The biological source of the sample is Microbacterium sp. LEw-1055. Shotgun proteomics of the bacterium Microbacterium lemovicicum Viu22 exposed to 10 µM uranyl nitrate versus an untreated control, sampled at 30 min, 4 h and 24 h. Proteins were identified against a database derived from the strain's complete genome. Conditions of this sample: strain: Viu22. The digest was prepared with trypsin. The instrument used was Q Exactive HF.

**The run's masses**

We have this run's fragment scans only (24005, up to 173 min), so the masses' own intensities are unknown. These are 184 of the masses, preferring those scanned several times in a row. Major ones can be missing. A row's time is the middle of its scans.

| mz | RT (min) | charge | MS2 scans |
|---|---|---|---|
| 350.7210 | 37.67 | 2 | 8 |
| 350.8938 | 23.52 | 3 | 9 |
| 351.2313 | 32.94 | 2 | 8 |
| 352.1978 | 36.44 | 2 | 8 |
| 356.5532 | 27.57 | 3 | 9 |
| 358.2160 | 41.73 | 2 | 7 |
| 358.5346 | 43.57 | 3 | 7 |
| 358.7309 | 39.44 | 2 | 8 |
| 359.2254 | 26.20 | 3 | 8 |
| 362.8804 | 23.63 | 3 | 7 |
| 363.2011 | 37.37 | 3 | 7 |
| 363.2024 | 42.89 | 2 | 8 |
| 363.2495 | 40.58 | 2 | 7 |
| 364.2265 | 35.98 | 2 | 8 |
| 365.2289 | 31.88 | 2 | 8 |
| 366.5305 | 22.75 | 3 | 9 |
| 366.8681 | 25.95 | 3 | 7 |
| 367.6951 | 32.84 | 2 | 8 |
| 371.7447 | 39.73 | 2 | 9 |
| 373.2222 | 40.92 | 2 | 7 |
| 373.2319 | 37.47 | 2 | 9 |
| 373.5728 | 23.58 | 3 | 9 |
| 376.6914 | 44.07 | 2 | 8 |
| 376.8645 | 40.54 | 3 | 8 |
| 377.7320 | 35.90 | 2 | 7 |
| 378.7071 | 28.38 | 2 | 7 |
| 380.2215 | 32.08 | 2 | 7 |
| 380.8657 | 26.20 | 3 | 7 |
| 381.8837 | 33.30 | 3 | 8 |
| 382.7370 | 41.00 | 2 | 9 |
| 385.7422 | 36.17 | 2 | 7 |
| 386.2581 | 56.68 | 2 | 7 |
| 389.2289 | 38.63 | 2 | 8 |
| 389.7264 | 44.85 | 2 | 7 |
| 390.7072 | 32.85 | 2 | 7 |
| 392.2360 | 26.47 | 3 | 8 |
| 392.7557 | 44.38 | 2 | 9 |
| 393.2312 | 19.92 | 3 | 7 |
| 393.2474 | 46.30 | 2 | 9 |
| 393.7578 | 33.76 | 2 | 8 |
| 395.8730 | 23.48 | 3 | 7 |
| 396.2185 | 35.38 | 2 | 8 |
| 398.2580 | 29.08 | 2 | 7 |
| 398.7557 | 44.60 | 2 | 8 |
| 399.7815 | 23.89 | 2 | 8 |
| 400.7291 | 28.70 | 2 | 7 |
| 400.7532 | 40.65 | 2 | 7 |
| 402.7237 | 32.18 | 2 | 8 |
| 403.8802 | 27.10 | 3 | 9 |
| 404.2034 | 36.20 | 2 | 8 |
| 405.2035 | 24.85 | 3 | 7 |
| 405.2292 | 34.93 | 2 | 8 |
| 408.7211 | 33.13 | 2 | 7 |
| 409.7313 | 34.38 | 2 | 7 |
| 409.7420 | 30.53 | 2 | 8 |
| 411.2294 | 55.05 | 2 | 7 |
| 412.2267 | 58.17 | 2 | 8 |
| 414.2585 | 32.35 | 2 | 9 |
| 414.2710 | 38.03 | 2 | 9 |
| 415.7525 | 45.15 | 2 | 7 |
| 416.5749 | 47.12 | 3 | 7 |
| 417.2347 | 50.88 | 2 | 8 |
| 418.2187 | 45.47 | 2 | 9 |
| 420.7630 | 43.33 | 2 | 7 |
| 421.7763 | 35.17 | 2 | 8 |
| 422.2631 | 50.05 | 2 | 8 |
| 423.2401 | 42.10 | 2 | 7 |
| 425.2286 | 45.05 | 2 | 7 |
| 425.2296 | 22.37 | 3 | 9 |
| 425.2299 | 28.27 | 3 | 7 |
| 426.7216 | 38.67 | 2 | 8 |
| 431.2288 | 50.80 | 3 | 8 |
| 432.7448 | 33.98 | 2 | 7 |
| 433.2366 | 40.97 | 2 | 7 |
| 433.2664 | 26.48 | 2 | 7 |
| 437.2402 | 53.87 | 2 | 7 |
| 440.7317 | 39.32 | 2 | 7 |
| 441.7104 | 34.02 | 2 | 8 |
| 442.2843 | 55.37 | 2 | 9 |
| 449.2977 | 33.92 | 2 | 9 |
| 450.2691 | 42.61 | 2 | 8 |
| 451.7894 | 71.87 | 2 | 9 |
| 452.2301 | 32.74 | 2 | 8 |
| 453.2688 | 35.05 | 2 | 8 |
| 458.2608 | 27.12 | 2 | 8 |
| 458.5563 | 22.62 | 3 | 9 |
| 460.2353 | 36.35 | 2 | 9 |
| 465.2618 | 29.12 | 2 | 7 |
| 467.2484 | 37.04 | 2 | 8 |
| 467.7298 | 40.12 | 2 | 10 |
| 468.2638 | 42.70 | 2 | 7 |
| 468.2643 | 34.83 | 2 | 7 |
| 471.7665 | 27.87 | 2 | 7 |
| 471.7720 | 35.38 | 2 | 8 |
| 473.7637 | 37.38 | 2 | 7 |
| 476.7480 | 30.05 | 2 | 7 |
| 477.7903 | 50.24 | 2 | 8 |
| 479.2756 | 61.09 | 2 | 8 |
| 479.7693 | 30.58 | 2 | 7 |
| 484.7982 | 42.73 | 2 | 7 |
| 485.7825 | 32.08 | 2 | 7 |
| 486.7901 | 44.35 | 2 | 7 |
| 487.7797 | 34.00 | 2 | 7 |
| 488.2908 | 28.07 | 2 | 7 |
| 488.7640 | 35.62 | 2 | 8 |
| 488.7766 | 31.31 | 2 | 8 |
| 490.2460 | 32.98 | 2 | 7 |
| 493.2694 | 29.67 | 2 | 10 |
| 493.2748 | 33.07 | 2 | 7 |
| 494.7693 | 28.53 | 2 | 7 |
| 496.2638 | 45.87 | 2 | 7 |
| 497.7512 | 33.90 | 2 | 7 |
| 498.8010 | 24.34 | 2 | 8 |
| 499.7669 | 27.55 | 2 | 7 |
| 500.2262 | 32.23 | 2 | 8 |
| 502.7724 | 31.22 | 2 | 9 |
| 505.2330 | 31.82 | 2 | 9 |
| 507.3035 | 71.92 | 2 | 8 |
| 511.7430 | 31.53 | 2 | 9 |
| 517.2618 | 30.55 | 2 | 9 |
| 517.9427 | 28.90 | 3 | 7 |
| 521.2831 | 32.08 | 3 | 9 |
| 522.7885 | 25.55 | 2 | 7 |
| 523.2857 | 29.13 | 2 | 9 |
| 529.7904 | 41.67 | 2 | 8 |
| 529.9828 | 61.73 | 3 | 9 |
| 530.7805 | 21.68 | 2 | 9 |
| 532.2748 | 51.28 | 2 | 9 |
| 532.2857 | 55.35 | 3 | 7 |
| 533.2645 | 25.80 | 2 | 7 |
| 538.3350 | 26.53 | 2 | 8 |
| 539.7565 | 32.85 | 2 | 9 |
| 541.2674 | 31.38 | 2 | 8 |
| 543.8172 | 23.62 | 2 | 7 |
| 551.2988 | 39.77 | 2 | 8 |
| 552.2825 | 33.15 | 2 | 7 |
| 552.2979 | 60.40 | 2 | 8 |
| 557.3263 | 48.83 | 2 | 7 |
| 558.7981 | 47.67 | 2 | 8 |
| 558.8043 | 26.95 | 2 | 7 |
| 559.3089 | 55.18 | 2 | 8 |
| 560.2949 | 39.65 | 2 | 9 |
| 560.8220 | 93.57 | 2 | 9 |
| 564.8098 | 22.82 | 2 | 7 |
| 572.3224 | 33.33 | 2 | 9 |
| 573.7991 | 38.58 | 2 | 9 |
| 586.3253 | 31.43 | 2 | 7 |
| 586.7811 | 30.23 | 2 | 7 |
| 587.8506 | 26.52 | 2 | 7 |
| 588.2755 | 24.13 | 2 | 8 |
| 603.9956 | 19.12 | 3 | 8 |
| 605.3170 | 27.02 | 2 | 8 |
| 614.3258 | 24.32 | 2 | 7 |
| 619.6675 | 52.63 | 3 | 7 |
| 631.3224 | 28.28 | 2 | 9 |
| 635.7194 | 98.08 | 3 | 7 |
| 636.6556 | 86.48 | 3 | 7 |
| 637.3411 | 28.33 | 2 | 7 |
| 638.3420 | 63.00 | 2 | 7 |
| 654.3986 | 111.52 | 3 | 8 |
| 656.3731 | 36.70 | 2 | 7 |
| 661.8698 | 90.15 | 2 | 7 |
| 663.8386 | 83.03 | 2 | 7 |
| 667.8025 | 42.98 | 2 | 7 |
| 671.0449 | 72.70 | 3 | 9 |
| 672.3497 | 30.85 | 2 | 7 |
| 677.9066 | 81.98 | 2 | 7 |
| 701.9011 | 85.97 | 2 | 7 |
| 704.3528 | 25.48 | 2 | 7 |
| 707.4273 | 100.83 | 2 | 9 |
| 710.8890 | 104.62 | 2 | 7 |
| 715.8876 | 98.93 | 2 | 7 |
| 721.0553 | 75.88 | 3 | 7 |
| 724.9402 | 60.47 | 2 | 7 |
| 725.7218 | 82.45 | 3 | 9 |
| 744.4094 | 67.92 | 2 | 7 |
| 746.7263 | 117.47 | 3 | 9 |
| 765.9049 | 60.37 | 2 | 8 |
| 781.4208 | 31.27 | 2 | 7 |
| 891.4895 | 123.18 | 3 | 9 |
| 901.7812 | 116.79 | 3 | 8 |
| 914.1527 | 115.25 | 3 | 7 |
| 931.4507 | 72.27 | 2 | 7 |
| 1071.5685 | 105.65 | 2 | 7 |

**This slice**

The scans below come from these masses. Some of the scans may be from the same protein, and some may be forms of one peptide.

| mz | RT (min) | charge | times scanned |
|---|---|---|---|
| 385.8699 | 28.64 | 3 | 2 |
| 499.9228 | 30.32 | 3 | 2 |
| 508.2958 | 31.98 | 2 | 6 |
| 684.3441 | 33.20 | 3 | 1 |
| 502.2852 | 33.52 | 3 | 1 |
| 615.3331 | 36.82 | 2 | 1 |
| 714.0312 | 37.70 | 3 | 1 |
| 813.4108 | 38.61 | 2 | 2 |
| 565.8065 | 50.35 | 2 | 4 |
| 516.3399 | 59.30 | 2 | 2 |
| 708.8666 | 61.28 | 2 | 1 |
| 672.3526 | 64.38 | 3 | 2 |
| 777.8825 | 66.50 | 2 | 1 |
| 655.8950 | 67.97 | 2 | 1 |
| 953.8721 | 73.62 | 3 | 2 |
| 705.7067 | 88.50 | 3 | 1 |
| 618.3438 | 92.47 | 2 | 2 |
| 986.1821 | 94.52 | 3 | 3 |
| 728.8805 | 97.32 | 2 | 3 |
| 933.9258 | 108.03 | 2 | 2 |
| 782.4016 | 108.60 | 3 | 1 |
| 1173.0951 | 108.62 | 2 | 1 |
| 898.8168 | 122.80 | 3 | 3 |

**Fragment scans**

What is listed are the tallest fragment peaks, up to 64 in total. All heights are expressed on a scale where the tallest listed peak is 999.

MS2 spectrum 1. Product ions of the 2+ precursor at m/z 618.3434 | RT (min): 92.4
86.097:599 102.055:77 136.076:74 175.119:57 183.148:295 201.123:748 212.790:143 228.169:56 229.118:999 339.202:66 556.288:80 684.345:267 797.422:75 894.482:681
Possible identities:
1. VEIPLQAYFR [99%]
Source protein: Fe-S cluster assembly protein SufB (RSA3_12935, A0A147F5H7, Microbacterium testaceum)
Peak labels:
229.12 b(2)
201.12 a(2)
894.48 y(7)
86.10 immonium L/I
684.35 y(5)
556.29 y(4)
102.06 immonium E
797.42 y(6)
136.08 immonium Y
339.20 int PLQ
175.12 y(1)

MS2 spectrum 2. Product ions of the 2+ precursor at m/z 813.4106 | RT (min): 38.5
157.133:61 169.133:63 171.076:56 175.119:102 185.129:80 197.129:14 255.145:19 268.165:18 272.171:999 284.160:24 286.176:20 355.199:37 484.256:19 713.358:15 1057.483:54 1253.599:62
Possible identities:
1. LATSPVSEQTGAPDPR [99%]
Peak labels:
272.17 y(2)
175.12 y(1)
185.13 b(2)
169.13 int PV-28
157.13 a(2)
1057.48 y(10)
355.20 b(4)-18
284.16 int SPV
286.18 b(3)
255.15 y(2)-17
484.26 y(4)
268.17 b(3)-18
713.36 y(7)
197.13 int PV

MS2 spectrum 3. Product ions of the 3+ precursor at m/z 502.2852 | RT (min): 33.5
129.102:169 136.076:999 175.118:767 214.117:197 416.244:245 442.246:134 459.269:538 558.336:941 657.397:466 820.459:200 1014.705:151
Possible identities:
1. RMKPTAYVVNVAR [99%]
Peak labels:
136.08 immonium Y
558.34 y(5)
175.12 y(1)
459.27 y(4)
657.40 y(6)
416.24 b(3)
820.46 y(7)
214.12 int VN
442.25 y(4)-17

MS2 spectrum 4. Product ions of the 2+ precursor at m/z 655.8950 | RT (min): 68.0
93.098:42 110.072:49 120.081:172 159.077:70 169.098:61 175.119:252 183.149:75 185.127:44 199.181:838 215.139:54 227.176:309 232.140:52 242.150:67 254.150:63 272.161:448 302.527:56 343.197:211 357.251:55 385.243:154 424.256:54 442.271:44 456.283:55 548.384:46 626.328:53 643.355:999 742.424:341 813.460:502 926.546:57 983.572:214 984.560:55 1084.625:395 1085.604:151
Possible identities:
1. IITGLAVPTNVGR [99%]
Source protein: Polyphosphate kinase (ppk, A0A147F6V8, Microbacterium testaceum)
Peak labels:
643.36 y(6)
199.18 a(2)
813.46 y(8)
272.16 int ITG
1084.63 y(11)
742.42 y(7)
227.18 b(2)
175.12 y(1)
983.57 y(10)
343.20 int TGLA
385.24 b(4)
159.08 int TG
242.15 int GLA
254.15 int ITG-18
926.55 y(9)
357.25 a(4)
215.14 int IT
626.33 y(6)-17
232.14 y(2)

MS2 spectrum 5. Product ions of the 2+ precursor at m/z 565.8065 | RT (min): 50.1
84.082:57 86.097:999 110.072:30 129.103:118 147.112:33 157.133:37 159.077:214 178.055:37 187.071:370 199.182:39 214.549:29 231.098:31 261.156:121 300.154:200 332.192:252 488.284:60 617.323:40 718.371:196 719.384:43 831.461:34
Possible identities:
1. DALLTEGVAGGK [99%]
Peak labels:
86.10 immonium L/I
187.07 b(2)
332.19 y(4)
159.08 a(2)
300.15 b(3)
718.37 y(8)
261.16 y(3)
129.10 y(1)-18
488.28 y(6)
84.08 immonium K-17
617.32 y(7)
831.46 y(9)
147.11 y(1)
231.10 int TE

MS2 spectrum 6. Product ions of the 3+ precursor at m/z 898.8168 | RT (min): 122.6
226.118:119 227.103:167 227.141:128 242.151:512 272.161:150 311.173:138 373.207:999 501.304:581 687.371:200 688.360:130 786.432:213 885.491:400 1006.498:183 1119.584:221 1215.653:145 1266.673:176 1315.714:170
Possible identities: none found

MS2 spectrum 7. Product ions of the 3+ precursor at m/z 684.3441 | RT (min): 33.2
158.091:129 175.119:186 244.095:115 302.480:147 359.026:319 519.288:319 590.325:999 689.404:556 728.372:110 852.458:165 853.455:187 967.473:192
Possible identities:
1. KGEREQVEQDYVASTGVR [90%]
Peak labels:
590.33 y(6)
689.40 y(7)
519.29 y(5)
967.47 y(9)
175.12 y(1)
852.46 y(8)
158.09 y(1)-17
244.10 int QD
728.37 b(6)

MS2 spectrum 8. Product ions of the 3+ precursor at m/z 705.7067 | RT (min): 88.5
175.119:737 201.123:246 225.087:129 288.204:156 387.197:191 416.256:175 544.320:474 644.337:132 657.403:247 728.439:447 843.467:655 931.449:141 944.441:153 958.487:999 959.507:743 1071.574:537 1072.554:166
Possible identities:
1. RTEKEATDLLDDALQQLR [99%]
Peak labels:
958.49 y(8)
175.12 y(1)
843.47 y(7)
1071.57 y(9)
544.32 y(4)
728.44 y(6)
657.40 y(5)
387.20 b(3)
416.26 y(3)
288.20 y(2)
931.45 b(8)
644.34 b(5)

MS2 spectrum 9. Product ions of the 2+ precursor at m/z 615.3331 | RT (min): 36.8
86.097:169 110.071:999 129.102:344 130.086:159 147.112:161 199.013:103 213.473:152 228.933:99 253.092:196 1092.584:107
Possible identities:
1. HDLYRDVLAK [90%]
Peak labels:
110.07 immonium H
129.10 y(1)-18
253.09 b(2)
86.10 immonium L/I
147.11 y(1)
130.09 y(1)-17
1092.58 y(9)

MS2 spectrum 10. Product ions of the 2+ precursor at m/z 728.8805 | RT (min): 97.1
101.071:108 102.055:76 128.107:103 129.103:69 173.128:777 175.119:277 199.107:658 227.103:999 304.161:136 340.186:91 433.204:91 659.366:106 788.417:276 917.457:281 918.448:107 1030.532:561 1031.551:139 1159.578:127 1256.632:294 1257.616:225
Possible identities:
1. TVPELEELLEER [99%]
Peak labels:
227.10 int PE
173.13 a(2)
199.11 int PE-28
1030.53 y(8)
1256.63 y(10)
917.46 y(7)
175.12 y(1)
788.42 y(6)
304.16 y(2)
1159.58 y(9)
659.37 y(5)
433.20 y(3)
340.19 int PEL
102.06 immonium E

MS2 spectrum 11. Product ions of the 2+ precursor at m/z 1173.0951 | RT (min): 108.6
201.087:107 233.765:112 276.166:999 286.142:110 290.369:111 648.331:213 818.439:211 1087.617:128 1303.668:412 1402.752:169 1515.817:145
Possible identities:
1. AEQSLDDALVTDGIVGISGIDTR [90%]
Peak labels:
276.17 y(2)
1303.67 y(13)
648.33 y(6)
818.44 y(8)
1402.75 y(14)
1515.82 y(15)
1087.62 y(11)
286.14 int DGI
201.09 b(2)

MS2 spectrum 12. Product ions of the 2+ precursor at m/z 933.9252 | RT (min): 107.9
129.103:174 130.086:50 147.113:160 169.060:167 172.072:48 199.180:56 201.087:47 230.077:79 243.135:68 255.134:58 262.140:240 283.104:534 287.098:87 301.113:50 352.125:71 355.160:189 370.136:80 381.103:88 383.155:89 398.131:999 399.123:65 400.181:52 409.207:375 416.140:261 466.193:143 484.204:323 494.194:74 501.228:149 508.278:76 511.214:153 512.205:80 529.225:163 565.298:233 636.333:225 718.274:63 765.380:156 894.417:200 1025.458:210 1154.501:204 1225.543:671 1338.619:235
Possible identities:
1. EGNDLIAEMEEAGVFDK [99%]
Peak labels:
398.13 b(4)-18
1225.54 y(11)
283.10 b(3)-18
409.21 y(3)
416.14 b(4)
262.14 y(2)
1338.62 y(12)
565.30 y(5)
636.33 y(6)
1025.46 y(9)
1154.50 y(10)
894.42 y(8)
129.10 y(1)-18
169.06 b(2)-18
529.23 b(5)
147.11 y(1)
765.38 y(7)
511.21 b(5)-18
501.23 a(5)
287.10 int GND
230.08 int ND
508.28 y(4)
400.18 int GNDL
301.11 b(3)
130.09 y(1)-17
172.07 int GN
201.09 int AE

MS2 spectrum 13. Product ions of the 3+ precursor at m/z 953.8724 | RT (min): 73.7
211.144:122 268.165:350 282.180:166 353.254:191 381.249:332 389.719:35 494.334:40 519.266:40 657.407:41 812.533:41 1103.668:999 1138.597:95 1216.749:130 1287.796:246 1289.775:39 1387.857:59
Possible identities:
1. IPAVIYGHGTEPTHVALPGHQVALLIR [90%]
Peak labels:
1103.67 y(10)
268.17 int PAV
381.25 b(4)
1287.80 y(12)
353.25 a(4)
282.18 b(3)
1216.75 y(11)
211.14 b(2)
1138.60 b(11)
812.53 y(7)
494.33 b(5)
519.27 int PGHQV

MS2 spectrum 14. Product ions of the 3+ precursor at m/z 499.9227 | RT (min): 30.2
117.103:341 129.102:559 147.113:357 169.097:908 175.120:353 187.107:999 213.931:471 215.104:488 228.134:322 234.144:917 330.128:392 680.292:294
Possible identities:
1. VDDVQLGHEATVSK [90%]
Source protein: Fe-S cluster assembly protein SufB (RSA3_12935, A0A147F5H7, Microbacterium testaceum)
Peak labels:
187.11 a(2)
234.14 y(2)
129.10 y(1)-18
215.10 b(2)
330.13 b(3)
147.11 y(1)
228.13 int VQ

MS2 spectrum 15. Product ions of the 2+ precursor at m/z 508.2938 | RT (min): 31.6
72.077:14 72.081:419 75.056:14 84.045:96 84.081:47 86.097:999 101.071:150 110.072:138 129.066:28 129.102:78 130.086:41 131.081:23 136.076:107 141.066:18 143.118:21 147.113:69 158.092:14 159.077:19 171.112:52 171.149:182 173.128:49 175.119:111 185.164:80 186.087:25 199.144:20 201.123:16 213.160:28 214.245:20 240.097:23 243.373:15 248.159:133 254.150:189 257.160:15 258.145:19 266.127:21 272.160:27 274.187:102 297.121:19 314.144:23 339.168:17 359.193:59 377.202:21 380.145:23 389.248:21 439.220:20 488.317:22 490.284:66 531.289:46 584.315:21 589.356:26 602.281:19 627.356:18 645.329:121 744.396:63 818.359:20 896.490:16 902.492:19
Possible identities:
1. LGQQVLETK [99%]
Peak labels:
86.10 immonium L/I
72.08 immonium V
101.07 immonium Q
248.16 y(2)
84.05 immonium E-18
185.16 int VL-28
129.10 y(1)-18
147.11 y(1)
490.28 y(4)
359.19 y(3)-18
171.11 b(2)
84.08 immonium K-17
130.09 y(1)-17
213.16 int VL
589.36 y(5)
186.09 int GQ
314.14 int GQQ
143.12 a(2)
377.20 y(3)
902.49 y(8)
158.09 int GQ-28

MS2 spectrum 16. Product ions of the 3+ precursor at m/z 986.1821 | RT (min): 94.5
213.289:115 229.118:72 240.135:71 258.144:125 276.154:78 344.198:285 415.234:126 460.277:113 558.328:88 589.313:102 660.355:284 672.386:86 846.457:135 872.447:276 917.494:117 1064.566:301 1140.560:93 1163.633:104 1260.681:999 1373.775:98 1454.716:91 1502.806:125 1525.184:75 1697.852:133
Possible identities:
1. KAGTTVSHTAADGSAVELPVFASVAEAIEK [90%]
Peak labels:
1260.68 y(12)
1064.57 y(10)
344.20 int PVF
660.36 y(6)
846.46 y(8)
415.23 int PVFA
1502.81 y(14)
258.14 y(2)-18
917.49 y(9)
460.28 y(4)
1163.63 y(11)
589.31 y(5)
1373.78 y(13)
1140.56 b(12)
1454.72 b(16)
558.33 b(6)
276.15 y(2)
229.12 int VE
240.14 b(3)-17

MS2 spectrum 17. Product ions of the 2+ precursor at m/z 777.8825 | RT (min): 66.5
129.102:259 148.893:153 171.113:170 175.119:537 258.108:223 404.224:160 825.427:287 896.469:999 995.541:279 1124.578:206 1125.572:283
Possible identities:
1. GSGTQEVATTMAFVR [90%]
Peak labels:
896.47 y(8)
175.12 y(1)
825.43 y(7)
995.54 y(9)
258.11 int QE
1124.58 y(10)
171.11 int VA
404.22 y(3)-17

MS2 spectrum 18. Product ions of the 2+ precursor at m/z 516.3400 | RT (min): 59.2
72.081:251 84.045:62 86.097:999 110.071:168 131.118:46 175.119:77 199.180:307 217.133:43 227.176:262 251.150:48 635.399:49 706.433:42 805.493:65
Possible identities:
1. LLVAPLHLR [99%]
Source protein: Polyphosphate kinase (ppk, A0A147F6V8, Microbacterium testaceum)
Peak labels:
86.10 immonium L/I
199.18 a(2)
227.18 b(2)
72.08 immonium V
110.07 immonium H
175.12 y(1)
805.49 y(7)
635.40 y(5)
251.15 int LH
706.43 y(6)

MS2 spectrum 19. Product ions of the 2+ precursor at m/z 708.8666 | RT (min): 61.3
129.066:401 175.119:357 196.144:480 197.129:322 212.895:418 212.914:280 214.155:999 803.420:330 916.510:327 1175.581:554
Possible identities:
1. QIGSDIALMGQQR [90%]
Peak labels:
214.16 a(2)
1175.58 y(11)
175.12 y(1)
803.42 y(7)
916.51 y(8)

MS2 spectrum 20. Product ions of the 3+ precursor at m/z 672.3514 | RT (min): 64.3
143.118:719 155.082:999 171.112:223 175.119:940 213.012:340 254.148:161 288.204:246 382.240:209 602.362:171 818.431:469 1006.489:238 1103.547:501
Possible identities:
1. GIC(+57.02)SIKPGVPGMSENITVR [90%]
Source protein: Polyphosphate kinase (ppk, A0A147F6V8, Microbacterium testaceum)
Peak labels:
155.08 int PG
175.12 y(1)
143.12 a(2)
1103.55 y(10)
818.43 y(7)
1006.49 y(9)
171.11 b(2)
602.36 y(5)
254.15 int PGV

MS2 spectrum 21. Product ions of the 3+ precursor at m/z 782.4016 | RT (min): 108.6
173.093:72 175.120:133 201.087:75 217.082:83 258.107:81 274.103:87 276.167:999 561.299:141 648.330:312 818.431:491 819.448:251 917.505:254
The same neutral mass as scan 11, in a different charge state and at about the same time. Shared peaks include that scan's b(2), y(2), y(6) and y(8).
Possible identities:
1. AEQSLDDALVTDGIVGISGIDTR [90%]
Peak labels:
276.17 y(2)
818.43 y(8)
648.33 y(6)
917.51 y(9)
561.30 y(5)
175.12 y(1)
274.10 int TDG
217.08 int TD
258.11 int EQ
201.09 b(2)
173.09 a(2)

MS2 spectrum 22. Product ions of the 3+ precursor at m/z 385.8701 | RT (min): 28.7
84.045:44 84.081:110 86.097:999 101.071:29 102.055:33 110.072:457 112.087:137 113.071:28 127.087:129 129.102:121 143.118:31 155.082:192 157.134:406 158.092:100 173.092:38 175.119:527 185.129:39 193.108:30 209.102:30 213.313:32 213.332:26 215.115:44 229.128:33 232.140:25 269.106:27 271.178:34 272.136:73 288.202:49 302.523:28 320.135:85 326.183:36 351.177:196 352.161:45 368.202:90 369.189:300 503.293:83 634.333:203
Possible identities:
1. AIEAHMTNLR [99%]
Source protein: Chemotaxis protein CheY (NS220_11090, A0A147EWD5, Microbacterium testaceum)
Peak labels:
86.10 immonium L/I
175.12 y(1)
110.07 immonium H
157.13 a(2)
634.33 y(5)
112.09 immonium R-17
158.09 y(1)-17
503.29 y(4)
288.20 y(2)
84.05 immonium E-18
185.13 b(2)
271.18 y(2)-17
102.06 immonium E
209.10 int AH
269.11 int HM

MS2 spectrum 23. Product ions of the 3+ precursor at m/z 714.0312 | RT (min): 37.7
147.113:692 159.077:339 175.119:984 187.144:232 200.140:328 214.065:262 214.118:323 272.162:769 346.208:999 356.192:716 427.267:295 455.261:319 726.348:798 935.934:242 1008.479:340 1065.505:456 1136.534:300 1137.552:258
Possible identities:
1. AKGETLSVAFAGPGQHQDAGAK [90%]
Source protein: Fe-S cluster assembly protein SufB (RSA3_12935, A0A147F5H7, Microbacterium testaceum)
Peak labels:
346.21 y(4)
726.35 y(7)
147.11 y(1)
1065.51 y(11)
1008.48 y(10)
200.14 b(2)
1136.53 y(12)

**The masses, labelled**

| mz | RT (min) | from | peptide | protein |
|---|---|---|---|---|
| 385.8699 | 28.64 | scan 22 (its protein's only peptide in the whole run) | AIEAHMTNLR | Chemotaxis protein CheY (A0A147EWD5) (rests on one peptide) |
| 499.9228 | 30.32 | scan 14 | VDDVQLGHEATVSK | Fe-S cluster assembly protein SufB (A0A147F5H7) |
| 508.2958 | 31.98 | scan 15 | LGQQVLETK | - |
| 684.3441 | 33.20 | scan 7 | KGEREQVEQDYVASTGVR | - |
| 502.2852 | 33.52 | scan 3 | RMKPTAYVVNVAR | - |
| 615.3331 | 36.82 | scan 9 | HDLYRDVLAK | - |
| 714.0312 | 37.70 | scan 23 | AKGETLSVAFAGPGQHQDAGAK | Fe-S cluster assembly protein SufB (A0A147F5H7) |
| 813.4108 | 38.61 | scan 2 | LATSPVSEQTGAPDPR | - |
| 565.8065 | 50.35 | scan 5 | DALLTEGVAGGK | - |
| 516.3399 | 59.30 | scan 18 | LLVAPLHLR | ppk |
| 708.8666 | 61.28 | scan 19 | QIGSDIALMGQQR | - |
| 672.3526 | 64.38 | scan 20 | GIC(+57.02)SIKPGVPGMSENITVR | ppk |
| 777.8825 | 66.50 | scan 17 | GSGTQEVATTMAFVR | - |
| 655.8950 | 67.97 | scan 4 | IITGLAVPTNVGR | ppk |
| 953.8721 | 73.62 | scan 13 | IPAVIYGHGTEPTHVALPGHQVALLIR | - |
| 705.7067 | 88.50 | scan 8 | RTEKEATDLLDDALQQLR | - |
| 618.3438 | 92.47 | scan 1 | VEIPLQAYFR | Fe-S cluster assembly protein SufB (A0A147F5H7) |
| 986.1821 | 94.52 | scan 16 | KAGTTVSHTAADGSAVELPVFASVAEAIEK | - |
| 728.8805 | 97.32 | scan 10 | TVPELEELLEER | - |
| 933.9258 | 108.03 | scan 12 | EGNDLIAEMEEAGVFDK | - |
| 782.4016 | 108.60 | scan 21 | AEQSLDDALVTDGIVGISGIDTR | - |
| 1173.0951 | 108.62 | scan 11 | AEQSLDDALVTDGIVGISGIDTR | - |
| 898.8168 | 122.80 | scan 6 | unassigned | - |

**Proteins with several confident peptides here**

- Scans 1, 14 and 23: 3 peptides of Fe-S cluster assembly protein SufB (RSA3_12935, A0A147F5H7, Microbacterium testaceum). These scans cover residues 201-210, 316-337 and 403-416 of its 472 residues.
- Scans 4, 18 and 20: 3 peptides of Polyphosphate kinase (ppk, A0A147F6V8, Microbacterium testaceum). These scans cover residues 89-101, 532-540 and 594-612 of its 722 residues.